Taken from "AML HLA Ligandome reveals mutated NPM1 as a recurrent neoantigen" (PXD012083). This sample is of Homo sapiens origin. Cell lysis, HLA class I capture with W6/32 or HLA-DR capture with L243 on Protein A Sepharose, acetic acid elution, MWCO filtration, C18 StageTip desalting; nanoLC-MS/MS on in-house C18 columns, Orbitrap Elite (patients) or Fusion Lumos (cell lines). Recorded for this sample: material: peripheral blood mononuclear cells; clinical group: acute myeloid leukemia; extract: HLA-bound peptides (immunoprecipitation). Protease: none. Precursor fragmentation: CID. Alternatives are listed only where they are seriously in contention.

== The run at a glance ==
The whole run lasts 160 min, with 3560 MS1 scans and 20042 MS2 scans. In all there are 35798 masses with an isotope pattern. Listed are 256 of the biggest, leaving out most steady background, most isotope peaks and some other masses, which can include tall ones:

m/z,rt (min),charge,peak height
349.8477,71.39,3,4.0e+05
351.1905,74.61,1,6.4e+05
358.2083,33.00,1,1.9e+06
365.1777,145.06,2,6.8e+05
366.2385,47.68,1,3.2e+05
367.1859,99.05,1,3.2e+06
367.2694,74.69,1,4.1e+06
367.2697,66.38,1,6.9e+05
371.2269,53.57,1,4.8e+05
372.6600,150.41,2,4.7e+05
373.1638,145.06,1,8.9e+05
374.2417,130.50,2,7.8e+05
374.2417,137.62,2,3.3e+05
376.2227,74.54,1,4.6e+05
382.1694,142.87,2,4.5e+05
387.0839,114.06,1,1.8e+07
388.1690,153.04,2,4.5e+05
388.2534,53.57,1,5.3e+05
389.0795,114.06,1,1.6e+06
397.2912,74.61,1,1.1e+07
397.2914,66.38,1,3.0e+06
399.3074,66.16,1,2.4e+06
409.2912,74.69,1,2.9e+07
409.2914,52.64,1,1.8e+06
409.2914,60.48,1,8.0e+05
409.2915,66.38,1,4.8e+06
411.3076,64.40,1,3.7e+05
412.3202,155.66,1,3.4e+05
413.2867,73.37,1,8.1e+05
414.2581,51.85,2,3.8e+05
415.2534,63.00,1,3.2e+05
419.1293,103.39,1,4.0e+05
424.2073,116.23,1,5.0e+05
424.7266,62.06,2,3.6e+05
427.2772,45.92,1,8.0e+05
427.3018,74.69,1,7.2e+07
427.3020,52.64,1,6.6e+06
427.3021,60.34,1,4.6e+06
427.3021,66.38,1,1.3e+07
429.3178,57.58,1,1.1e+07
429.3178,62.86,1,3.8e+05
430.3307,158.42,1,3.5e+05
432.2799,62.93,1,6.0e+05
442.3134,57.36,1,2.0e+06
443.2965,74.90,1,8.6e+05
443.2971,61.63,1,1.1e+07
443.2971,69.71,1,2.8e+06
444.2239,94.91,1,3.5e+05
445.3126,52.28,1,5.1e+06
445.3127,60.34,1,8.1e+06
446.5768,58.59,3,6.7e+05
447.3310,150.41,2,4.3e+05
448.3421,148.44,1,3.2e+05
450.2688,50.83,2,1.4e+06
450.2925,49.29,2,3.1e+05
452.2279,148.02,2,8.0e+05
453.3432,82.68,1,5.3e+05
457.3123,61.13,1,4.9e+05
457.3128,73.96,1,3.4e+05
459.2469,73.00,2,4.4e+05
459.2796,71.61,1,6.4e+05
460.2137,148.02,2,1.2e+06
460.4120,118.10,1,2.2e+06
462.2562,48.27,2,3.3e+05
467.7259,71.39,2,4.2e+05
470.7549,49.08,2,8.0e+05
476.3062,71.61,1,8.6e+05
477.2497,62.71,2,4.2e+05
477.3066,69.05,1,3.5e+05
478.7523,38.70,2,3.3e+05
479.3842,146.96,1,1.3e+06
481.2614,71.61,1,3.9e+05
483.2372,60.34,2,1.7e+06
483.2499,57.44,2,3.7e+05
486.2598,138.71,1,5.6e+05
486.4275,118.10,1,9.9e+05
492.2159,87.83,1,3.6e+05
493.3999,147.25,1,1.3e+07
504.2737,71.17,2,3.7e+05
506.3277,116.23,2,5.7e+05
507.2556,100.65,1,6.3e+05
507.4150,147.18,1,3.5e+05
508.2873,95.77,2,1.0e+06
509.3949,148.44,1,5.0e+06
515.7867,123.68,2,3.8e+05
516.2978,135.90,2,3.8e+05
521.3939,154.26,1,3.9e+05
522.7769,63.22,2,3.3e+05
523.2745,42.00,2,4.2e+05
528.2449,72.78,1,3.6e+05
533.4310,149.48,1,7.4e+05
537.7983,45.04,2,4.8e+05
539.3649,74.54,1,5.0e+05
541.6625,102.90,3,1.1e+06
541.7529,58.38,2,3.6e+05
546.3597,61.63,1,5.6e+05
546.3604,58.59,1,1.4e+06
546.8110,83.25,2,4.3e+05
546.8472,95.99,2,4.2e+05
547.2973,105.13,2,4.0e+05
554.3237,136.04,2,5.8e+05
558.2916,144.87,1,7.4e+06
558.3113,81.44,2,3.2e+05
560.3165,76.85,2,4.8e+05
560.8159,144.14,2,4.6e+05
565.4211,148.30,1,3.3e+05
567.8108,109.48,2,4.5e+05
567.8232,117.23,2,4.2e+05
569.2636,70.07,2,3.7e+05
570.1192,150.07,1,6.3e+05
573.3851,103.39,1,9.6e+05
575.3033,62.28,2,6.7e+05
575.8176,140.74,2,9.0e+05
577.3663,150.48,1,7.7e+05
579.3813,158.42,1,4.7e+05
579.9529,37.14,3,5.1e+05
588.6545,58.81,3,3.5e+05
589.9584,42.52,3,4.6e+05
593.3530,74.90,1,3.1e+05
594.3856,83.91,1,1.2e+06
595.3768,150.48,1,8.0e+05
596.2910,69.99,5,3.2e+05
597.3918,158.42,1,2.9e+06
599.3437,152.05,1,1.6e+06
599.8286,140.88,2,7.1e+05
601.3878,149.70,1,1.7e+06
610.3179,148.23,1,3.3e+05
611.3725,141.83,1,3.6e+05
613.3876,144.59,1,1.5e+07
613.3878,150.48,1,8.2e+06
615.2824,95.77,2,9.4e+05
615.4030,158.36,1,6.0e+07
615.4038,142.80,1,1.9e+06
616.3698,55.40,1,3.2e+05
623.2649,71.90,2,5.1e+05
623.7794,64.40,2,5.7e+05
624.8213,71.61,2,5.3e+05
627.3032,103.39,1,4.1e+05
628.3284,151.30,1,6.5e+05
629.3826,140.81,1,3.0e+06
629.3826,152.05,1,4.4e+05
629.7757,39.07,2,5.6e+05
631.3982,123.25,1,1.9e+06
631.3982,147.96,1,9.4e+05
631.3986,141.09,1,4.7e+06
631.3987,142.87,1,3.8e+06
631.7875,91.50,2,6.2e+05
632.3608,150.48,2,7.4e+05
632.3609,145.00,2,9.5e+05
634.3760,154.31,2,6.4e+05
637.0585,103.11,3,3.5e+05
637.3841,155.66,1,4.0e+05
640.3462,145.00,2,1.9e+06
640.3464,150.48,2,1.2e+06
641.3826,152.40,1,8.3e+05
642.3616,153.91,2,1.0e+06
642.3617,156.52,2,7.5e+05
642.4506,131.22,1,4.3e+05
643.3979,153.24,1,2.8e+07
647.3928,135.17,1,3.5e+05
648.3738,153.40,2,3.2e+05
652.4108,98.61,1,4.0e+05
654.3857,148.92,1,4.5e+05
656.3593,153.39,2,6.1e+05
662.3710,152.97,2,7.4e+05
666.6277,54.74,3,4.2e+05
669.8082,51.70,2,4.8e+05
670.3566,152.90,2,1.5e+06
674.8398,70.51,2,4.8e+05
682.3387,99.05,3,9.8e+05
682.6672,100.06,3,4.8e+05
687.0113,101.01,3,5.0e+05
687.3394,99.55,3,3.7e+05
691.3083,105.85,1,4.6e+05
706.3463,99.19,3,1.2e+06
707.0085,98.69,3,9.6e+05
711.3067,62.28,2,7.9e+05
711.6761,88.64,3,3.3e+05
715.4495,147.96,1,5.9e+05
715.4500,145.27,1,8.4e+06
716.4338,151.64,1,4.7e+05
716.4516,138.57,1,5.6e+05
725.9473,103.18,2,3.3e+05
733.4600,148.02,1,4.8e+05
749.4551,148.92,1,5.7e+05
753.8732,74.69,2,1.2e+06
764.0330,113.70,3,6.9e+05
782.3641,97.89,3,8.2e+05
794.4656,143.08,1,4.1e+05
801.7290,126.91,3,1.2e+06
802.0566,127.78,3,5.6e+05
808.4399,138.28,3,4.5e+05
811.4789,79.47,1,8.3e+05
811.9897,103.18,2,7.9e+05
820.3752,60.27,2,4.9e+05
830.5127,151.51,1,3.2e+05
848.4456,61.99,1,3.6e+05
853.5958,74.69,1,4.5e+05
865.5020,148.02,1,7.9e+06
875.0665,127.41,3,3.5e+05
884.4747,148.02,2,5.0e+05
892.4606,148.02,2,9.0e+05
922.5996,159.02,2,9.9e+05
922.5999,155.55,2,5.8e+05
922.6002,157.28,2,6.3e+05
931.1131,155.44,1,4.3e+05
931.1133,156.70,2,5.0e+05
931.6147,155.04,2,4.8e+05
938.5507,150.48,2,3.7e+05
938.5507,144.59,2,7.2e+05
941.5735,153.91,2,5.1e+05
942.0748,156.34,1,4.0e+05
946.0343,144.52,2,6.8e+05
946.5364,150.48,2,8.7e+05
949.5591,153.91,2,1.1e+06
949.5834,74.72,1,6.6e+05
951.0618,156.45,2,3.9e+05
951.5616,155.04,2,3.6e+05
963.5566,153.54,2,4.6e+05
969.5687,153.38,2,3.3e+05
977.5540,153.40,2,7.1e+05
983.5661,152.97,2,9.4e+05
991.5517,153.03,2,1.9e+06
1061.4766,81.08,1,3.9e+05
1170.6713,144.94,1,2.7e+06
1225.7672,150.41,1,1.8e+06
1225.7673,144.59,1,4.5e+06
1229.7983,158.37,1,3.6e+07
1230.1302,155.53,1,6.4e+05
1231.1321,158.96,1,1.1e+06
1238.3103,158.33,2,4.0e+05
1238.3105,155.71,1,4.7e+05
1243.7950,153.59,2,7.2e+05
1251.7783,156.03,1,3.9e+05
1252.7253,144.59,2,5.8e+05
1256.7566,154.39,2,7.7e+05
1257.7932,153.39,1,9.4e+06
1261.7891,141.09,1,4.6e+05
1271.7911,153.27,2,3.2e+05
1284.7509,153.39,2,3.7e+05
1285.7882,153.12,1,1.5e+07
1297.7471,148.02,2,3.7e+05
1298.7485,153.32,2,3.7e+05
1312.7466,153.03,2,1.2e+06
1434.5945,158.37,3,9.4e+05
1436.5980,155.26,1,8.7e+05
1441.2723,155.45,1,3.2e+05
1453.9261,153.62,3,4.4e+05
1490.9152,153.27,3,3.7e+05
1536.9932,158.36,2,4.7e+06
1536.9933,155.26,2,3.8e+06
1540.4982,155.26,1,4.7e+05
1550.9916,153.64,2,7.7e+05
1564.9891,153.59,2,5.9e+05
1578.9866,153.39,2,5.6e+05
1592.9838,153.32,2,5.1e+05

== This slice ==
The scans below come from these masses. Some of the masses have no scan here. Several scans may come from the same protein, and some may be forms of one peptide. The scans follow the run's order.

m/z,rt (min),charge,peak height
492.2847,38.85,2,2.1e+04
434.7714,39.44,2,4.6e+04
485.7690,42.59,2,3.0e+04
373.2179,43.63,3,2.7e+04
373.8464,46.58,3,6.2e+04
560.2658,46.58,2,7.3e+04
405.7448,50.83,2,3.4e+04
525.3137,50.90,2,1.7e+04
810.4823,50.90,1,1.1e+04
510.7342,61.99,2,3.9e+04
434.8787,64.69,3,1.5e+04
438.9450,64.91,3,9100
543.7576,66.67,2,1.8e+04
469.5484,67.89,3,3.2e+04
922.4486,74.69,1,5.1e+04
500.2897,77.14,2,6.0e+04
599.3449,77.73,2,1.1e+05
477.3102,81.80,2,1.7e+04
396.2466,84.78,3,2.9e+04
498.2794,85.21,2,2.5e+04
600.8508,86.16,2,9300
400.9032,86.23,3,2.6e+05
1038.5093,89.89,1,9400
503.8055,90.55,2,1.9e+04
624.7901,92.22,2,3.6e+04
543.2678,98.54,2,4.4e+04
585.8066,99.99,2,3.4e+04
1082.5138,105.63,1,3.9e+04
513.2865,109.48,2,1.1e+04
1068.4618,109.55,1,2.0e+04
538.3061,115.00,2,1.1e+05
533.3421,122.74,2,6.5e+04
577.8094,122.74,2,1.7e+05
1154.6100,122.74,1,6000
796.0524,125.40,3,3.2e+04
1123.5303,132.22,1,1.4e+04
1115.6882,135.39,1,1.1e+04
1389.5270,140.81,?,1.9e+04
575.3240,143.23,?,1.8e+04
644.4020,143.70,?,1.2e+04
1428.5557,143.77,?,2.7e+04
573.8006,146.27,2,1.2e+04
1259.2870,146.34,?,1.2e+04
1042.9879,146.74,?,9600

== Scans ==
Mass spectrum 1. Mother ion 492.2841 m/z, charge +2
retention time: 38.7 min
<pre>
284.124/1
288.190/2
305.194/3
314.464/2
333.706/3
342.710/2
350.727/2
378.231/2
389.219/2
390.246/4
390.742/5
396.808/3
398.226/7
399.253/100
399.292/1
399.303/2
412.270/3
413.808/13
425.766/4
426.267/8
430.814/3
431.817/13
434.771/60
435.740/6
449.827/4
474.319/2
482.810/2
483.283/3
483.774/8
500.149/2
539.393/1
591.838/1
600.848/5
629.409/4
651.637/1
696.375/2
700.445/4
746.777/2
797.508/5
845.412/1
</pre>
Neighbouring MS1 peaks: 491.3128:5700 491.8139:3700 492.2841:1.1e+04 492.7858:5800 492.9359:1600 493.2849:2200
Candidate: DAPAGRKVGL
Probability: 99%
Close rivals: none found
Source protein: Large ribosomal subunit protein uL2 (RPL8, P62917)
Marked peaks: 284.124 = b3+, 288.190 = y3+, 350.727 = y7++, 389.219 = b8-H2O++, 390.742 = y8-NH3++, 398.226 = b8++, 399.253 = y8++, 434.771 = y9++, 483.283 = p-H2O++, 483.774 = p-NH3++, 629.409 = y6+, 696.375 = b7+, 700.445 = y7+, 797.508 = y8+

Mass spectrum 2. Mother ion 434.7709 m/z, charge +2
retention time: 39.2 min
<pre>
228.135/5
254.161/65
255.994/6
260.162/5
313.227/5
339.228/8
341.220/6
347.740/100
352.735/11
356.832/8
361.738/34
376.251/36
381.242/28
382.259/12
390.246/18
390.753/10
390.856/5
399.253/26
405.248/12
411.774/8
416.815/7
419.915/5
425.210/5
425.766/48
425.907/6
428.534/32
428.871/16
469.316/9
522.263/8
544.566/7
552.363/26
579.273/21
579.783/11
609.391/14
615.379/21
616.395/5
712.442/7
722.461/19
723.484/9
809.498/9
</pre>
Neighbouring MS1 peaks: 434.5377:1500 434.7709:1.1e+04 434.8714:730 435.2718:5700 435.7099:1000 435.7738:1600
Candidate: RPKGLGLGA
Probability: 99%
Close rivals: none found
Source protein: G-patch domain and KOW motifs-containing protein (GPKOW, Q92917)
Marked peaks: 228.135 = int GLG, 254.161 = b2+, 260.162 = y3+, 341.220 = int GLGL, 352.735 = b7-H2O++, 361.738 = b7++, 381.242 = b8-H2O++, 382.259 = b3+, 390.246 = b8++, 425.766 = p-H2O++, 552.363 = b5+, 609.391 = b6+, 615.379 = y7+, 712.442 = y8+, 722.461 = b7+

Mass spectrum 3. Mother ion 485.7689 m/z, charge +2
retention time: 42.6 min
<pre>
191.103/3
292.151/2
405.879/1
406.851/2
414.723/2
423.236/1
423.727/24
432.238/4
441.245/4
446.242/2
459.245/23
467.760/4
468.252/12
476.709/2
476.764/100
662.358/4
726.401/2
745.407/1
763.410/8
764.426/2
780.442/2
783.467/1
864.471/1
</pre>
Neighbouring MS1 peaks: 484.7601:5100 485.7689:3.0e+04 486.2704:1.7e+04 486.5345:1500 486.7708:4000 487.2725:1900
Candidate: QPRPSLTTA
Probability: 99%
Close rivals: none found
Source protein: Ras-related protein Rab-44 (RAB44, Q7Z6P3)
Marked peaks: 191.103 = y2+, 292.151 = y3+, 432.238 = b8-H2O++, 441.245 = b8++, 476.764 = p-H2O++, 662.358 = b6-NH3+, 763.410 = b7-NH3+, 780.442 = b7+

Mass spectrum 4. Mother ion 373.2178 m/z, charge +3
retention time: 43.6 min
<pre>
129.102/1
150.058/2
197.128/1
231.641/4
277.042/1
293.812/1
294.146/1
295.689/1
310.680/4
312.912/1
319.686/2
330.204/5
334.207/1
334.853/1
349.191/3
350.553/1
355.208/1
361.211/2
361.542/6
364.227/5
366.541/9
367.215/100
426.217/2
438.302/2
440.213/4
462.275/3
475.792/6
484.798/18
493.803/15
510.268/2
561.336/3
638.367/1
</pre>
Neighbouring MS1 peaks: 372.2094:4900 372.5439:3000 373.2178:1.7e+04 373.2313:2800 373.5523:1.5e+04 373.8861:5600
Candidate: EIREKLAKM
Probability: 99%
Close rivals: none found
Source protein: Small ribosomal subunit protein eS24 (RPS24, P62847)
Marked peaks: 150.058 = y1+, 231.641 = y4++, 295.689 = y5++, 319.686 = b5-H2O++, 330.204 = y8+++, 349.191 = y3+, 367.215 = p-H2O+++, 462.275 = y4+, 475.792 = b8-H2O++, 484.798 = b8++, 510.268 = b4-H2O+, 638.367 = b5-H2O+

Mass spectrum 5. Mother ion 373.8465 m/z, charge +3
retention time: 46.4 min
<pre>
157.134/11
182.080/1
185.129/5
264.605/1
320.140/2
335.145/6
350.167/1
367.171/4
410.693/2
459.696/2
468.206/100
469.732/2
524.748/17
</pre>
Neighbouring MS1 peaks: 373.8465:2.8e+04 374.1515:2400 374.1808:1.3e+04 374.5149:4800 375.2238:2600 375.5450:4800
Candidate: ALDQNKMHY
Probability: 99%
Close rivals: none found
Source protein: Mast cell carboxypeptidase A (CPA3, P15088)
Marked peaks: 157.134 = a2+, 182.080 = y1+, 185.129 = b2+, 350.167 = y8+++, 410.693 = y6++, 459.696 = y7-NH3++, 468.206 = y7++, 469.732 = b8++, 524.748 = y8++

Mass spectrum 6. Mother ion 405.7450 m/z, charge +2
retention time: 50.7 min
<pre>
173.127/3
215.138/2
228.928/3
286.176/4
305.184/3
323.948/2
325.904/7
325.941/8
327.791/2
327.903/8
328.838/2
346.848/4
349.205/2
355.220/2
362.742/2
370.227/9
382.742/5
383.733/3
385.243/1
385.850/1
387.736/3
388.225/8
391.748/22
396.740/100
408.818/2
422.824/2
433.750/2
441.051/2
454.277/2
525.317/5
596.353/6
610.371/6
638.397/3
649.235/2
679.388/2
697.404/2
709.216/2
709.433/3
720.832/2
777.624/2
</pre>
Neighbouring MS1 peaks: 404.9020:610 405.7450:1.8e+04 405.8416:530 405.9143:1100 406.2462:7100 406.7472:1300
Candidate: LTAAGHKL
Probability: 99%
Close rivals: none found
Source protein: Thioredoxin domain-containing protein 8 (TXNDC8, Q6A555)
Marked peaks: 215.138 = b2+, 286.176 = b3+, 349.205 = y7++, 396.740 = p-H2O++, 454.277 = y4+, 525.317 = y5+, 596.353 = y6+, 679.388 = b7+, 697.404 = y7+

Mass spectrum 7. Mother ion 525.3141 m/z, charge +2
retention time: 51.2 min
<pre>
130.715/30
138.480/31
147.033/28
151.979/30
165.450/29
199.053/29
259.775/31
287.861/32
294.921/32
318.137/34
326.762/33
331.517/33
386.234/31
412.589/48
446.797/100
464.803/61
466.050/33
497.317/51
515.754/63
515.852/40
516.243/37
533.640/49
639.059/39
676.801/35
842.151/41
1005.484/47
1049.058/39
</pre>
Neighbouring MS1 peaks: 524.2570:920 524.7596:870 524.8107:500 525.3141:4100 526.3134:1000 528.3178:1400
Candidate: unassigned

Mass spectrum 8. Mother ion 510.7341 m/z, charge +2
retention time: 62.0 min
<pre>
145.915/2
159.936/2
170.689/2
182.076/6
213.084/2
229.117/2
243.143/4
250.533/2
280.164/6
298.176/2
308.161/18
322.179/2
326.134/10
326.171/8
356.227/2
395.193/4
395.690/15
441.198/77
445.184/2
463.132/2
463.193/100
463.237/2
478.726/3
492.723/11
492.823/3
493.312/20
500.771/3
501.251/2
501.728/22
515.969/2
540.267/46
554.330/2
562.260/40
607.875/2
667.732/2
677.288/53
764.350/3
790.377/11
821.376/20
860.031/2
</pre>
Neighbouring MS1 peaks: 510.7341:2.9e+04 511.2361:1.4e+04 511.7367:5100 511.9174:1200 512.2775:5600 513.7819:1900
Candidate: ETIDVHSGY
Probability: 99%
Close rivals: none found
Source protein: Methylsterol monooxygenase 1 (MSMO1, Q15800)
Marked peaks: 213.084 = b2-H2O+, 229.117 = int ID, 326.134 = y3+, 326.171 = b3-H2O+, 395.690 = y7++, 441.198 = b4-H2O+, 445.184 = y4-H2O+, 463.193 = y4+, 501.728 = p-H2O++, 540.267 = b5-H2O+, 562.260 = y5+, 677.288 = y6+, 764.350 = b7-H2O+, 790.377 = y7+, 821.376 = b8-H2O+

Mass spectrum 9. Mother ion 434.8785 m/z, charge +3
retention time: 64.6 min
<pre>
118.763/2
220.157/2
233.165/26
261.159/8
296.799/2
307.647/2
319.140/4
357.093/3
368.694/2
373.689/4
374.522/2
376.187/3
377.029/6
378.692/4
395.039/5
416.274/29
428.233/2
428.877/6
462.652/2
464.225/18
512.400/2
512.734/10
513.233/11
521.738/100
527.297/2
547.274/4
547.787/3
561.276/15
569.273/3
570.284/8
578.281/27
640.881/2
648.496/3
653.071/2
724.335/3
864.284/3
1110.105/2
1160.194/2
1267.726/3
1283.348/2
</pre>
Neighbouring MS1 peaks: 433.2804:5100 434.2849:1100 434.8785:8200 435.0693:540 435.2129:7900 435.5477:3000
Candidate: FLDSRHLDHY
Probability: 99%
Close rivals: none found
Source protein: Auxilin (DNAJC6, O75061)
Marked peaks: 233.165 = a2+, 261.159 = b2+, 319.140 = y2+, 376.187 = b3+, 378.692 = b6++, 428.877 = p-H2O+++, 464.225 = y7++, 512.734 = y8-H2O++, 513.233 = y8-H2O++ isotope, 521.738 = y8++, 561.276 = b9++, 569.273 = y9-H2O++, 578.281 = y9++

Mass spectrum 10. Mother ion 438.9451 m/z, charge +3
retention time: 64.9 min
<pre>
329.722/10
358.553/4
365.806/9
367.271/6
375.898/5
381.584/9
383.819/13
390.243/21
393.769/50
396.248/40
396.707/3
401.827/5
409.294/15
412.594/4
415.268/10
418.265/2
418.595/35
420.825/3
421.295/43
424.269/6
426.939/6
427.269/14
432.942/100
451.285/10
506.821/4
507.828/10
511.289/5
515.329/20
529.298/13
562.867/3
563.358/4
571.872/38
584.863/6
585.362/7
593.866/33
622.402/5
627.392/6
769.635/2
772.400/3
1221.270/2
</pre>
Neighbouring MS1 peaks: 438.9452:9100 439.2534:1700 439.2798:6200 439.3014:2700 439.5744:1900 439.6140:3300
Candidate: ATLKDITRRLK
Probability: 99%
Close rivals: none found
Source protein: ATP synthase F(1) complex subunit gamma, mitochondrial (ATP5F1C, P36542)
Marked peaks: 381.584 = y9+++, 393.769 = y6++, 415.268 = y10+++, 432.942 = p-H2O+++, 451.285 = y7++, 506.821 = y8-NH3++, 511.289 = b5-H2O+, 515.329 = y8++, 529.298 = b5+, 562.867 = y9-H2O++, 563.358 = y9-NH3++, 571.872 = y9++, 584.863 = b10++, 585.362 = b10++ isotope, 622.402 = y10++

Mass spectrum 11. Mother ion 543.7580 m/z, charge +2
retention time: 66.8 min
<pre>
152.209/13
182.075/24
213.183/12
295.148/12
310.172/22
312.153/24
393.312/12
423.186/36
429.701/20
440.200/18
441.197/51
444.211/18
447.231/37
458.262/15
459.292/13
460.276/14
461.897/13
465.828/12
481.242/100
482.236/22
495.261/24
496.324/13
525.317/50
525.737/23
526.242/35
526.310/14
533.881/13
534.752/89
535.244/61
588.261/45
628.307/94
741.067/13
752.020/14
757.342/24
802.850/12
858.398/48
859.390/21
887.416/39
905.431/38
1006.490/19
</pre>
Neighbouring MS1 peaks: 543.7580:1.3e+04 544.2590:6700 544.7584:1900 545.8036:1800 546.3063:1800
Candidate: EVTEFGNKY
Probability: 99%
Close rivals: none found
Source protein: Prostaglandin E synthase 2 (PTGES2, Q9H7Z7)
Marked peaks: 310.172 = y2+, 312.153 = b3-H2O+, 429.701 = y7++, 441.197 = b4-H2O+, 444.211 = b8-H2O++, 447.231 = int FGNK, 481.242 = y4+, 534.752 = p-H2O++, 535.244 = p-NH3++, 588.261 = b5-H2O+, 628.307 = y5+, 757.342 = y6+, 858.398 = y7+, 887.416 = b8-H2O+, 905.431 = b8+

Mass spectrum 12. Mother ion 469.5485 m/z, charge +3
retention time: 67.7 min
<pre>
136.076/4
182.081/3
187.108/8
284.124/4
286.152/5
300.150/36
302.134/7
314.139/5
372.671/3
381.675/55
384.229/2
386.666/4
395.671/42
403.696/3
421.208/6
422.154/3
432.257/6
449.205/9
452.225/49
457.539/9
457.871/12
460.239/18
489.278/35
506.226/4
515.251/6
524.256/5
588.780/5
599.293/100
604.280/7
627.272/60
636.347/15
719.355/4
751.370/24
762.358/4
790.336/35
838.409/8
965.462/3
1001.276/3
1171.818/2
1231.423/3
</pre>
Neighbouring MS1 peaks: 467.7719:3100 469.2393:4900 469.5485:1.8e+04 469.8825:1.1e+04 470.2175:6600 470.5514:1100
Candidate: ETEREYFNRY
Probability: 99%
Close rivals: none found
Source protein: E3 ubiquitin-protein ligase RBBP6 (RBBP6, Q7Z6E9)
Marked peaks: 136.076 = imm Y, 182.081 = y1+, 286.152 = int ER, 300.150 = y4++, 314.139 = b5-H2O++, 395.671 = b6-H2O++, 452.225 = y3+, 515.251 = y7-H2O++, 524.256 = y7++, 588.780 = y8++, 599.293 = y4+, 604.280 = b9-H2O++, 627.272 = b5-H2O+, 762.358 = y5+, 790.336 = b6-H2O+

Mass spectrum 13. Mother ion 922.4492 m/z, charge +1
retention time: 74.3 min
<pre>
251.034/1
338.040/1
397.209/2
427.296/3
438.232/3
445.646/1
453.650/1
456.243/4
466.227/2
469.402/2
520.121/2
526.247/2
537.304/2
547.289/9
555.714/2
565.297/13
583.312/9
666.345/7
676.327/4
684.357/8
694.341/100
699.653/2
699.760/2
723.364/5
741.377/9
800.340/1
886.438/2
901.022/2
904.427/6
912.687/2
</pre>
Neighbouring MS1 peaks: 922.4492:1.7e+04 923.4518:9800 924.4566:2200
Candidate: EVPASVTGY
Probability: 99%
Close rivals: none found
Source protein: Alpha-adducin (ADD1, P35611)
Marked peaks: 397.209 = b4+, 456.243 = int PASVT, 466.227 = b5-H2O+, 526.247 = y5+, 565.297 = b6-H2O+, 583.312 = b6+, 666.345 = b7-H2O+, 676.327 = y7-H2O+, 684.357 = b7+, 694.341 = y7+, 723.364 = b8-H2O+, 741.377 = b8+

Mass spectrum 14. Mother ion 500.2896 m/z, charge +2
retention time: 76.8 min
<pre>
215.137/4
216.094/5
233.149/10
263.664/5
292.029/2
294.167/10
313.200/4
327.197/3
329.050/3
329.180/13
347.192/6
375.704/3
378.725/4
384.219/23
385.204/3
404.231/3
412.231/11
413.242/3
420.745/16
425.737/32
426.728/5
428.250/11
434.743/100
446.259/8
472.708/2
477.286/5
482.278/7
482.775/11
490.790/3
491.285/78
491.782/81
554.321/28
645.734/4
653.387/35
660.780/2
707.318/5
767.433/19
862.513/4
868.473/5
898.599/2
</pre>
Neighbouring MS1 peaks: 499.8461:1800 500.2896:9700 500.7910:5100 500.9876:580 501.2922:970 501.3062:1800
Candidate: HRFIVNTL
Probability: 99%
Close rivals: none found
Source protein: Replication protein A 70 kDa DNA-binding subunit (RPA1, P27694)
Marked peaks: 215.137 = y2-H2O+, 233.149 = y2+, 294.167 = b2+, 327.197 = b5++, 329.180 = y3-H2O+, 347.192 = y3+, 375.704 = b6-NH3++, 384.219 = b6++, 413.242 = a3+, 425.737 = b7-H2O++, 428.250 = y4-H2O+, 434.743 = b7++, 446.259 = y4+, 491.285 = p-H2O++, 491.782 = p-NH3++, 554.321 = b4+, 653.387 = b5+, 767.433 = b6+, 862.513 = y7+, 868.473 = b7+

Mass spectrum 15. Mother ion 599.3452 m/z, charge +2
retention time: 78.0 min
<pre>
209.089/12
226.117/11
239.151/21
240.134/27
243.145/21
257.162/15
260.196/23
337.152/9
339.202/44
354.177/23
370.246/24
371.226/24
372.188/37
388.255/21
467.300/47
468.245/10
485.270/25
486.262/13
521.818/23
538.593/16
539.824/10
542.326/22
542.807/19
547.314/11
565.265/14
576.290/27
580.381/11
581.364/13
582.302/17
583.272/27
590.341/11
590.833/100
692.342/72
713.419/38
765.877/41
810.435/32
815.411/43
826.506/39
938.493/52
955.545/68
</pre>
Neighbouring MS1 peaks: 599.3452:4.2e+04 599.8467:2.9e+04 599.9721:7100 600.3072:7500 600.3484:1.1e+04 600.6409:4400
Candidate: NKELDPIQKL
Probability: 99%
Close rivals: none found
Source protein: ATP synthase peripheral stalk subunit F6, mitochondrial (ATP5PF, P18859)
Marked peaks: 226.117 = b2-NH3+, 243.145 = b2+, 257.162 = int QK, 260.196 = y2+, 339.202 = int PIQ, 354.177 = b3-H2O+, 370.246 = y3-H2O+, 371.226 = y3-NH3+, 372.188 = b3+, 388.255 = y3+, 467.300 = int PIQK, 468.245 = b4-NH3+, 485.270 = b4+, 542.326 = y9++, 581.364 = y5-NH3+, 583.272 = b5-NH3+, 590.341 = p-H2O++, 590.833 = p-NH3++, 713.419 = y6+, 810.435 = b7+, 826.506 = y7+, 938.493 = b8+, 955.545 = y8+

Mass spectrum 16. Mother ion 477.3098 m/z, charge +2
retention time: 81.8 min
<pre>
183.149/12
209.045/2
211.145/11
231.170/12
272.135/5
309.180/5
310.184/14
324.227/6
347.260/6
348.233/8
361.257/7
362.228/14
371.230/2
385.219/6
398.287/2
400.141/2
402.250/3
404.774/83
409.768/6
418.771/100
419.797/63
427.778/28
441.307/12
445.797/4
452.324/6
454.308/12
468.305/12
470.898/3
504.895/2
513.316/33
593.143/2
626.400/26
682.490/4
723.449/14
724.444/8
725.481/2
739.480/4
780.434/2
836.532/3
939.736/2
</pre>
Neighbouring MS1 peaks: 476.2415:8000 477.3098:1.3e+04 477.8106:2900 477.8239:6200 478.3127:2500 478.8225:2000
Candidate: DRLKPLLV
Probability: 99%
Close rivals: none found
Source protein: Protein moonraker (KIAA0753, Q2KHM9)
Marked peaks: 183.149 = int PL-CO, 211.145 = int PL, 231.170 = y2+, 272.135 = b2+, 324.227 = int PLL, 362.228 = b6++, 385.219 = b3+, 398.287 = int RLK, 409.768 = b7-H2O++, 418.771 = b7++, 419.797 = y7++, 441.307 = y4+, 452.324 = int LKPL, 468.305 = p-H2O++, 513.316 = b4+, 682.490 = y6+, 723.449 = b6+, 836.532 = b7+

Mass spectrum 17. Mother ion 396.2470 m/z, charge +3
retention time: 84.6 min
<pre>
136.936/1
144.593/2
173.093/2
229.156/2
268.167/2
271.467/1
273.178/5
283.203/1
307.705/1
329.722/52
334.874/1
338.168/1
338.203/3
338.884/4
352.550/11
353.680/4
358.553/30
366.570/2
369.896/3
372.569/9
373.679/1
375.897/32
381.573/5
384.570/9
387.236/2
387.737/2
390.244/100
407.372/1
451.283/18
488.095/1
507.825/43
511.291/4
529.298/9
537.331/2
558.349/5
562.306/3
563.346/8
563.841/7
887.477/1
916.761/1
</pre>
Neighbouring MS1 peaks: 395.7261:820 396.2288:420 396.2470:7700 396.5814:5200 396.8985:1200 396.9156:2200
Relative to scan 10, this peptide measures about 128.09 Da lighter. Recurring here: that scan's b5+. Moved by the same mass, divided by the ion's charge: that scan's y6++ to 329.722 (y5++ here), y7++ to 387.236 (y6++ here), y8++ to 451.283 (y7++ here), y9++ to 507.825 (y8++ here), y9+++ to 338.884 (y8+++ here).
Candidate: ATLKDITRRL
Probability: 99%
Close rivals: none found
Source protein: ATP synthase F(1) complex subunit gamma, mitochondrial (ATP5F1C, P36542)
Marked peaks: 173.093 = b2+, 268.167 = b3-H2O+, 273.178 = y4++, 329.722 = y5++, 338.884 = y8+++, 372.569 = y9+++, 387.236 = y6++, 390.244 = p-H2O+++, 451.283 = y7++, 507.825 = y8++, 511.291 = b5-H2O+, 529.298 = b5+, 558.349 = y9++

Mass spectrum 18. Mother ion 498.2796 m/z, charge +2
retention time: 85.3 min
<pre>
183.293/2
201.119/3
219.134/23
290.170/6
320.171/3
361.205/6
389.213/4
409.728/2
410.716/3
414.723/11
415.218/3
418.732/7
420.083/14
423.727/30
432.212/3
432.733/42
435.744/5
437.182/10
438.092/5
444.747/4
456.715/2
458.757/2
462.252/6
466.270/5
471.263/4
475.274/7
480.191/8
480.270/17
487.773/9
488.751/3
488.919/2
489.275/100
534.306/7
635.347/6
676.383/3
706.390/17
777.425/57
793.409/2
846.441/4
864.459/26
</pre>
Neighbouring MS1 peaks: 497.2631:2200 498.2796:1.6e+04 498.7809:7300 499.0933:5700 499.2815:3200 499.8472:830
Candidate: YRLTTAASL
Probability: 99%
Close rivals: none found
Source protein: SUN domain-containing protein 2 (SUN2, Q9UH99)
Marked peaks: 219.134 = y2+, 290.170 = y3+, 320.171 = b2+, 361.205 = y4+, 389.213 = b7++, 423.727 = b8-H2O++, 432.733 = b8++, 462.252 = y5+, 489.275 = p-H2O++, 534.306 = b4+, 635.347 = b5+, 676.383 = y7+, 706.390 = b6+, 777.425 = b7+, 846.441 = b8-H2O+, 864.459 = b8+

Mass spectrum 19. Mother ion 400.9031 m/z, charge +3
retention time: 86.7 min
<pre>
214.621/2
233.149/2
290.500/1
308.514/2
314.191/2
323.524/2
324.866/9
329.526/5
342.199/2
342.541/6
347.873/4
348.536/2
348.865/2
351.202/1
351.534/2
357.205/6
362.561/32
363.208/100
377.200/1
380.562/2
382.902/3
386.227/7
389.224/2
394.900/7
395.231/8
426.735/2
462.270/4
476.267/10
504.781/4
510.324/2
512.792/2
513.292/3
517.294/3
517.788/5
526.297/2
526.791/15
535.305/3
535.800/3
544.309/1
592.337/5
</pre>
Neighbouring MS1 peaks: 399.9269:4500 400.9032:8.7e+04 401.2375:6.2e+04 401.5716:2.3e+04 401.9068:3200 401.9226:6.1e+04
Candidate: DRRWRVVTL
Probability: 90%
Close rivals: none found
Source protein: Structural maintenance of chromosomes protein 4 (SMC4, Q9NTJ3)
Marked peaks: 214.621 = b3++, 233.149 = y2+, 362.561 = y8+++, 377.200 = b5-NH3++, 394.900 = p-H2O+++, 395.231 = p-NH3+++, 426.735 = b6-NH3++, 476.267 = b7-NH3++, 526.297 = b8-H2O++, 526.791 = b8-NH3++, 535.305 = b8++

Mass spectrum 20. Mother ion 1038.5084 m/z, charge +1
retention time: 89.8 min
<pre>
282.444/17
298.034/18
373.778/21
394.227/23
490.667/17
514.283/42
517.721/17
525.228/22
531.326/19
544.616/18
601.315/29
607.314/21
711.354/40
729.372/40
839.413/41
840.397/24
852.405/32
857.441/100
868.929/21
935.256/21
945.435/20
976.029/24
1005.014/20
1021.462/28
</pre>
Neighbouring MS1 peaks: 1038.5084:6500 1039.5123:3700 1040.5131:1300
Candidate: SVVDISQQY
Probability: 99%
Close rivals: none found
Source protein: M-phase-specific PLK1-interacting protein (MPLKIP, Q8TAP9)
Marked peaks: 514.283 = b5+, 525.228 = y4+, 601.315 = b6+, 729.372 = b7+, 839.413 = b8-H2O+, 840.397 = b8-NH3+, 852.405 = y7+

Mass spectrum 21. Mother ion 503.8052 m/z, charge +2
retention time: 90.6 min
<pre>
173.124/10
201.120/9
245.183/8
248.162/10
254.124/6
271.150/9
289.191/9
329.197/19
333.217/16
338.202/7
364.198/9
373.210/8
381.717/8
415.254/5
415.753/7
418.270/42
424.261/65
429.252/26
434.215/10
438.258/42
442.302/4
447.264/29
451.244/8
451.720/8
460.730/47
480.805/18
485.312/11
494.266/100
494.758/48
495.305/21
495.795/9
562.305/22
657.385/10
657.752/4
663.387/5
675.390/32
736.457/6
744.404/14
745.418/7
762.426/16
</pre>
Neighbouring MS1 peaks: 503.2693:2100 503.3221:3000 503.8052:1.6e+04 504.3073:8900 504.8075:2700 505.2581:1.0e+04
Candidate: NRYKISLL
Probability: 99%
Close rivals: none found
Source protein: Cell cycle checkpoint protein RAD1 (RAD1, O60671)
Marked peaks: 245.183 = y2+, 254.124 = b2-NH3+, 271.150 = b2+, 329.197 = b5-H2O++, 338.202 = b5++, 373.210 = b6-NH3++, 381.717 = b6++, 429.252 = b7-H2O++, 434.215 = b3+, 438.258 = b7++, 442.302 = int KISL, 562.305 = b4+, 657.385 = b5-H2O+, 675.390 = b5+, 736.457 = y6+, 744.404 = b6-H2O+, 762.426 = b6+

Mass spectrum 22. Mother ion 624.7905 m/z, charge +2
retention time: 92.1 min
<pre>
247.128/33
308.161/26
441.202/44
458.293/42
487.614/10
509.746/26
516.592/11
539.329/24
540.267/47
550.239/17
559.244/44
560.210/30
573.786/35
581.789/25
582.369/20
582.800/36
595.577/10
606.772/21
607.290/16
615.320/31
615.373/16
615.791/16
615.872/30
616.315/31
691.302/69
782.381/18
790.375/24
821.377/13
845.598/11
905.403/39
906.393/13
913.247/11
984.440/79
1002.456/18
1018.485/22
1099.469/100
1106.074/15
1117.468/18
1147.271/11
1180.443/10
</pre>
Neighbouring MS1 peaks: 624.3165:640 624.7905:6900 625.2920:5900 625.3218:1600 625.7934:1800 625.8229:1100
Compared with scan 8, the neutral mass is about 228.11 Da heavier. Shifted by that mass, divided by the ion's charge: that scan's y4+ to 691.302 (y6+ here), y5+ to 790.375 (y7+ here), y6+ to 905.403 (y8+ here), y7+ to 1018.485 (y9+ here), y7++ to 509.746 (y9++ here).
Candidate: ETIDVHSGYDI
Probability: 99%
Close rivals: none found
Source protein: Methylsterol monooxygenase 1 (MSMO1, Q15800)
Marked peaks: 247.128 = y2+, 441.202 = b4-H2O+, 509.746 = y9++, 540.267 = b5-H2O+, 550.239 = b10-H2O++, 559.244 = b10++, 615.791 = p-H2O++, 691.302 = y6+, 782.381 = b7+, 790.375 = y7+, 821.377 = b8-H2O+, 905.403 = y8+, 984.440 = b9-H2O+, 1002.456 = b9+, 1018.485 = y9+, 1099.469 = b10-H2O+, 1117.468 = b10+

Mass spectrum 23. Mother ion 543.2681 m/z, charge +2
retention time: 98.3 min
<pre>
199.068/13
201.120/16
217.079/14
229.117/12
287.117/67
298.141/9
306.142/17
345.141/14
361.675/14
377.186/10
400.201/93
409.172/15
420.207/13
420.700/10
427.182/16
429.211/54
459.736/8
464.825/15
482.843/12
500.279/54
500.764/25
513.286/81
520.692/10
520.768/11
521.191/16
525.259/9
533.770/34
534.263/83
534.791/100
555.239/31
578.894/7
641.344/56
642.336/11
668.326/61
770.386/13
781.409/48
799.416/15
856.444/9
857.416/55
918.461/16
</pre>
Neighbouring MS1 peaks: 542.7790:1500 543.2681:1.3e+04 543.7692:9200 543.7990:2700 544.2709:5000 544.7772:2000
Candidate: EVSEQILHM
Probability: 99%
Close rivals: none found
Source protein: Capping protein, Arp2/3 and myosin-I linker protein 2 (CARMIL2, Q6F5E8)
Marked peaks: 201.120 = a2+, 229.117 = b2+, 287.117 = y2+, 298.141 = b3-H2O+, 345.141 = int SEQ, 377.186 = y6-NH3++, 400.201 = y3+, 420.207 = y7-H2O++, 420.700 = y7-NH3++, 427.182 = b4-H2O+, 429.211 = y7++, 459.736 = b8-H2O++, 513.286 = y4+, 534.263 = p-H2O++, 555.239 = b5-H2O+, 641.344 = y5+, 668.326 = b6-H2O+, 770.386 = y6+, 781.409 = b7-H2O+, 799.416 = b7+, 857.416 = y7+, 918.461 = b8-H2O+

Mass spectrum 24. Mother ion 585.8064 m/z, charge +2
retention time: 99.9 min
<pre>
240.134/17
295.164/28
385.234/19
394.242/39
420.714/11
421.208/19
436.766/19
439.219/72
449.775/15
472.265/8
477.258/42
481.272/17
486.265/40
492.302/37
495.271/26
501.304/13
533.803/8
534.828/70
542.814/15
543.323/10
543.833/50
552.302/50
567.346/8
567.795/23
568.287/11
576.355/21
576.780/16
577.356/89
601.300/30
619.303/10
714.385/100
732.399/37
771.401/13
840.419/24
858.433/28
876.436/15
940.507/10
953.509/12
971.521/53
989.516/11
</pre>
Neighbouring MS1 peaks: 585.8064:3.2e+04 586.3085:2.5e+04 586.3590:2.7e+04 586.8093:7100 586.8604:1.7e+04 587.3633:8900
Candidate: ETM(ox)KILGSLY
Probability: 99%
Close rivals: none found
Source protein: RNA polymerase-associated protein CTR9 homolog (CTR9, Q6PD62)
Marked peaks: 295.164 = y2+, 421.208 = y4-H2O+, 439.219 = y4+, 486.265 = b9-H2O++, 495.271 = b9++, 552.302 = y5+, 601.300 = b5-H2O+, 619.303 = b5+, 714.385 = b6-H2O+, 732.399 = b6+, 771.401 = b7-H2O+, 858.433 = b8-H2O+, 876.436 = b8+, 940.507 = y8+, 971.521 = b9-H2O+, 989.516 = b9+

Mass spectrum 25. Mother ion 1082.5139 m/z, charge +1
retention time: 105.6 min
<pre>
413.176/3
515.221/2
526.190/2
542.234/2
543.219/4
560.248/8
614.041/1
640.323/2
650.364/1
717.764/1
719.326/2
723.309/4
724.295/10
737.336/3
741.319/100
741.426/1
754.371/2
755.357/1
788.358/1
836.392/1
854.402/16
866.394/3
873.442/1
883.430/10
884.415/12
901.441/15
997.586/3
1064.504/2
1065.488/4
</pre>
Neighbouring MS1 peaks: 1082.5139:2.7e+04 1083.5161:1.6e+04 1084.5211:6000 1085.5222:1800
Candidate: EVIPNSNFY
Probability: 99%
Close rivals: none found
Source protein: Structural maintenance of chromosomes protein 4 (SMC4, Q9NTJ3)
Marked peaks: 413.176 = int PNSN, 560.248 = int PNSNF, 640.323 = b6+, 723.309 = y6-H2O+, 724.295 = y6-NH3+, 741.319 = y6+, 754.371 = b7+, 836.392 = y7-H2O+, 854.402 = y7+, 873.442 = a8+, 883.430 = b8-H2O+, 884.415 = b8-NH3+, 901.441 = b8+, 1064.504 = p-H2O+, 1065.488 = p-NH3+

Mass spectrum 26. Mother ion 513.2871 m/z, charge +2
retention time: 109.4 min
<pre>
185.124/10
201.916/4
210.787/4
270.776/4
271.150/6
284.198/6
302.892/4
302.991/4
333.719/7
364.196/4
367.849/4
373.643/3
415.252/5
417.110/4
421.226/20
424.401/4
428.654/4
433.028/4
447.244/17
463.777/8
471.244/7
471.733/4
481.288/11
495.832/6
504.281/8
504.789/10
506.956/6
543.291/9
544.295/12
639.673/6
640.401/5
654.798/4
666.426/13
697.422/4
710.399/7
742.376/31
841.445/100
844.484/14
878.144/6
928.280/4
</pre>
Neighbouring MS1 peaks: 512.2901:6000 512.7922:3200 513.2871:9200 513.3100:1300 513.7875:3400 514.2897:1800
Candidate: AIVDKIGFY
Probability: 99%
Close rivals: none found
Source protein: Importin-7 (IPO7, O95373)
Marked peaks: 284.198 = b3+, 421.226 = y7++, 504.281 = p-H2O++, 640.401 = b6+, 697.422 = b7+, 742.376 = y6+, 841.445 = y7+, 844.484 = b8+

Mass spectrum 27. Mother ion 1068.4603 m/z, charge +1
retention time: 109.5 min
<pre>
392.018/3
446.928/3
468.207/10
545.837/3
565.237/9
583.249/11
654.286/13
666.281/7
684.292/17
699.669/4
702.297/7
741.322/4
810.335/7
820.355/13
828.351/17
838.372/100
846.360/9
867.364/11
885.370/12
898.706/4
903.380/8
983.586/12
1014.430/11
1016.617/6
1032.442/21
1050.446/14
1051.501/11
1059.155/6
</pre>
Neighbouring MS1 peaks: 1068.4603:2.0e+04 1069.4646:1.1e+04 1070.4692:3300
Candidate: ETPSWTGSGF
Probability: 99%
Close rivals: none found
Source protein: Laminin subunit beta-2 (LAMB2, P55268)
Marked peaks: 468.207 = y5+, 583.249 = b5-H2O+, 654.286 = y6+, 684.292 = b6-H2O+, 741.322 = y7+, 820.355 = y8-H2O+, 828.351 = b8-H2O+, 838.372 = y8+, 846.360 = b8+, 885.370 = b9-H2O+, 903.380 = b9+, 1050.446 = p-H2O+

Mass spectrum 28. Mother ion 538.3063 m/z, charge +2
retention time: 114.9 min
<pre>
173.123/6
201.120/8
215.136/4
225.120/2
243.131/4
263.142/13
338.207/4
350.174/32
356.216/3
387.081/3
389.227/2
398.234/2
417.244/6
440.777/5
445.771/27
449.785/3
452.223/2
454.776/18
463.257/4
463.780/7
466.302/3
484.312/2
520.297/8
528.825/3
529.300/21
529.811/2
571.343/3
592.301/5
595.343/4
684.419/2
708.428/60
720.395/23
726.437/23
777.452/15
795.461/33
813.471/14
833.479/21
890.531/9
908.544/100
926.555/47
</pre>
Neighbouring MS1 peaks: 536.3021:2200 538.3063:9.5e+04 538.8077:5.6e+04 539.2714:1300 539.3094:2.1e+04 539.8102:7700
Candidate: EIIKEISIM
Probability: 99%
Close rivals: none found
Source protein: Serine/threonine-protein kinase 3 (STK3, Q13188) (or a close relative)
Marked peaks: 215.136 = a2+, 225.120 = b2-H2O+, 243.131 = b2+, 263.142 = y2+, 338.207 = b3-H2O+, 350.174 = y3+, 356.216 = b3+, 398.234 = b7-H2O++, 417.244 = y7++, 454.776 = b8-H2O++, 463.257 = y4+, 463.780 = b8++, 466.302 = b4-H2O+, 484.312 = b4+, 529.300 = p-H2O++, 592.301 = y5+, 595.343 = b5-H2O+, 708.428 = b6-H2O+, 720.395 = y6+, 726.437 = b6+, 795.461 = b7-H2O+, 813.471 = b7+, 833.479 = y7+, 908.544 = b8-H2O+, 926.555 = b8+

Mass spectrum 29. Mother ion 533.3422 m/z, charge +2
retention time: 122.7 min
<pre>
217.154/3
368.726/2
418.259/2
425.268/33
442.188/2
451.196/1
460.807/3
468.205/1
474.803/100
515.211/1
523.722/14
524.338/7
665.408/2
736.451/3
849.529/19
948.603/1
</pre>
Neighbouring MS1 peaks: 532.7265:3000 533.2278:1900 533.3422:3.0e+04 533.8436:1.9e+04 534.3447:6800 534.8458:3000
Candidate: RPAGALVALVV
Probability: 90%
Close rivals: none found
Source protein: Peroxisomal leader peptide-processing protease (TYSND1, Q2T9J0)
Marked peaks: 217.154 = y2+, 368.726 = b8++, 425.268 = b9++, 474.803 = b10++, 524.338 = p-H2O++, 665.408 = b7+, 736.451 = b8+, 849.529 = b9+, 948.603 = b10+

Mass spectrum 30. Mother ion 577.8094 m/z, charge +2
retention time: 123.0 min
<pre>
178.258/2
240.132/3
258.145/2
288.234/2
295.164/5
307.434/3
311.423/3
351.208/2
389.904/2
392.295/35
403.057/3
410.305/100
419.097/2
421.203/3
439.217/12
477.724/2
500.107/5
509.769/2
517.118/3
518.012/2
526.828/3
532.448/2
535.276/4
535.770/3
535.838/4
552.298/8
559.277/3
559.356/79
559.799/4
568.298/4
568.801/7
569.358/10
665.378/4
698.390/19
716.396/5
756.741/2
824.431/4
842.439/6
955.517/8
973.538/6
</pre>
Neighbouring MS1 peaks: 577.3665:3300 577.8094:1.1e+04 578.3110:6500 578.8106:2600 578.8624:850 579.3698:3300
Relative to scan 24, the neutral mass is about 15.99 Da lighter. The peaks in common include that scan's y2+, y4+ and y5+. Moved by the same mass: scan 24's b6+ to 716.396, b9+ to 973.538.
Candidate: ETMKILGSLY
Probability: 99%
Close rivals: none found
Source protein: RNA polymerase-associated protein CTR9 homolog (CTR9, Q6PD62)
Marked peaks: 240.132 = int LGS-H2O, 258.145 = int LGS, 295.164 = y2+, 421.203 = y4-H2O+, 439.217 = y4+, 552.298 = y5+, 568.801 = p-H2O++, 665.378 = y6+, 698.390 = b6-H2O+, 716.396 = b6+, 842.439 = b8-H2O+, 955.517 = b9-H2O+, 973.538 = b9+

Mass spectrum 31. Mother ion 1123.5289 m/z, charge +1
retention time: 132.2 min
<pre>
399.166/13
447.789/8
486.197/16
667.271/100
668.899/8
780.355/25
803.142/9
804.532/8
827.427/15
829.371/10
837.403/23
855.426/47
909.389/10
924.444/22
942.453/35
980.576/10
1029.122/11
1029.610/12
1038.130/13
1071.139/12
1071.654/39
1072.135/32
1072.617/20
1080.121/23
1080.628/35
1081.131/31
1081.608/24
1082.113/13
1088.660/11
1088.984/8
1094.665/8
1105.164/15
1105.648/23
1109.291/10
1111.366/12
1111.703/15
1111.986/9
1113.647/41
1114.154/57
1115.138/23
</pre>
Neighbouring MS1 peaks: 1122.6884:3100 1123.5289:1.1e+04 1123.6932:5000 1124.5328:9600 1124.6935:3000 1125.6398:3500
Candidate: LTELPDWSY
Probability: 99%
Close rivals: none found
Source protein: Large ribosomal subunit protein mL52 (MRPL52, Q86TS9)
Marked peaks: 399.166 = int PDW, 486.197 = int PDWS, 667.271 = y5+, 780.355 = y6+, 827.427 = a7+, 855.426 = b7+, 909.389 = y7+, 924.444 = b8-H2O+, 942.453 = b8+

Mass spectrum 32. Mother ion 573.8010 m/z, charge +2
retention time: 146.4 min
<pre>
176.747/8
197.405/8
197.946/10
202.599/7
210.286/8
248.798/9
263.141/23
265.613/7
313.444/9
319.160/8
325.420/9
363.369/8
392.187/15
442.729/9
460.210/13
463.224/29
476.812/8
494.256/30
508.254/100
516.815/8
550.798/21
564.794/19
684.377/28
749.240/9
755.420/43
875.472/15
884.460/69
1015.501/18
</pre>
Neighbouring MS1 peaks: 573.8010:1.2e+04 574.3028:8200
Candidate: DRWLLAEML
Probability: 99%
Close rivals: none found
Source protein: Eukaryotic translation initiation factor 3 subunit K (EIF3K, Q9UBQ5)
Marked peaks: 263.141 = y2+, 392.187 = y3+, 442.729 = b7++, 463.224 = y4+, 508.254 = b8++, 564.794 = p-H2O++, 684.377 = b5+, 755.420 = b6+, 875.472 = y7+, 884.460 = b7+, 1015.501 = b8+

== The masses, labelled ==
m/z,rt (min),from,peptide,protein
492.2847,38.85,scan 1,DAPAGRKVGL,RPL8
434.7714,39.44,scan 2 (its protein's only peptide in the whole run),RPKGLGLGA,GPKOW (rests on one peptide)
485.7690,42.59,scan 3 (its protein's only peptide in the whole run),QPRPSLTTA,RAB44 (rests on one peptide)
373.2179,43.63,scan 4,EIREKLAKM,RPS24
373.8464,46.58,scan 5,ALDQNKMHY,CPA3
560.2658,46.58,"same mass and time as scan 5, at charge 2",ALDQNKMHY,CPA3
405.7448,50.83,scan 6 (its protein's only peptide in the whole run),LTAAGHKL,TXNDC8 (rests on one peptide)
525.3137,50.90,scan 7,no label,-
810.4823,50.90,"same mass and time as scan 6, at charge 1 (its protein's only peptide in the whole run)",LTAAGHKL,TXNDC8 (rests on one peptide)
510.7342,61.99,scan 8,ETIDVHSGY,MSMO1
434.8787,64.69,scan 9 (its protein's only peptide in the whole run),FLDSRHLDHY,DNAJC6 (rests on one peptide)
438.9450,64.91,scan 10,ATLKDITRRLK,ATP5F1C
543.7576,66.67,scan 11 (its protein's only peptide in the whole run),EVTEFGNKY,PTGES2 (rests on one peptide)
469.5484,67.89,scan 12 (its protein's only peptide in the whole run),ETEREYFNRY,RBBP6 (rests on one peptide)
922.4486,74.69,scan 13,EVPASVTGY,ADD1
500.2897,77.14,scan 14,HRFIVNTL,RPA1
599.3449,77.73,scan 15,NKELDPIQKL,ATP5PF
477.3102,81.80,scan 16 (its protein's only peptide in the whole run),DRLKPLLV,KIAA0753 (rests on one peptide)
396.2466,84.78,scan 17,ATLKDITRRL,ATP5F1C
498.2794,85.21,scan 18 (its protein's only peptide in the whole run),YRLTTAASL,SUN2 (rests on one peptide)
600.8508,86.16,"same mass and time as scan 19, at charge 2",DRRWRVVTL,SMC4
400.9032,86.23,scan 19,DRRWRVVTL,SMC4
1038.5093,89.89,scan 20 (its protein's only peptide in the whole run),SVVDISQQY,MPLKIP (rests on one peptide)
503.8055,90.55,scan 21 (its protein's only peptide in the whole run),NRYKISLL,RAD1 (rests on one peptide)
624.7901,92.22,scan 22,ETIDVHSGYDI,MSMO1
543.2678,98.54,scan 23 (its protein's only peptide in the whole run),EVSEQILHM,CARMIL2 (rests on one peptide)
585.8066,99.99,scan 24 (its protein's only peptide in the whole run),ETM(ox)KILGSLY,CTR9 (rests on one peptide)
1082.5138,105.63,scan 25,EVIPNSNFY,SMC4
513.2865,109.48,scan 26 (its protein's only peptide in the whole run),AIVDKIGFY,IPO7 (rests on one peptide)
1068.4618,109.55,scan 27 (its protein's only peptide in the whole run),ETPSWTGSGF,LAMB2 (rests on one peptide)
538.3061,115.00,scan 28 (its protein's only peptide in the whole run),EIIKEISIM,STK3 (or a close relative) (rests on one peptide)
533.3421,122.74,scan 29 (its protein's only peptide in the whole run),RPAGALVALVV,TYSND1 (rests on one peptide)
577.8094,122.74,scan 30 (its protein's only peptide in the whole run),ETMKILGSLY,CTR9 (rests on one peptide)
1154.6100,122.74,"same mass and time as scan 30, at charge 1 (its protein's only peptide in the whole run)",ETMKILGSLY,CTR9 (rests on one peptide)
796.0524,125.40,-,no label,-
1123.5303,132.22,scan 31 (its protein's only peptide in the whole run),LTELPDWSY,MRPL52 (rests on one peptide)
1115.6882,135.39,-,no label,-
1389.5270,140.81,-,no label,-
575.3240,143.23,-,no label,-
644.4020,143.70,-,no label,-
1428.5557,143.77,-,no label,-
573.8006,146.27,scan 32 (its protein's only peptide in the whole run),DRWLLAEML,EIF3K (rests on one peptide)
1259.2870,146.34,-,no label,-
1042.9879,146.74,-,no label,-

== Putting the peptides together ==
- Scans 8 and 22: 2 peptides of Methylsterol monooxygenase 1 (MSMO1, Q15800). These scans cover residues 223-233 of its 293 residues.
- Scans 10 and 17: 2 peptides of ATP synthase F(1) complex subunit gamma, mitochondrial (ATP5F1C, P36542). These scans cover residues 26-36 of its 298 residues.
- Scans 19 and 25: 2 peptides of Structural maintenance of chromosomes protein 4 (SMC4, Q9NTJ3). These scans cover residues 176-184 and 732-740 of its 1288 residues.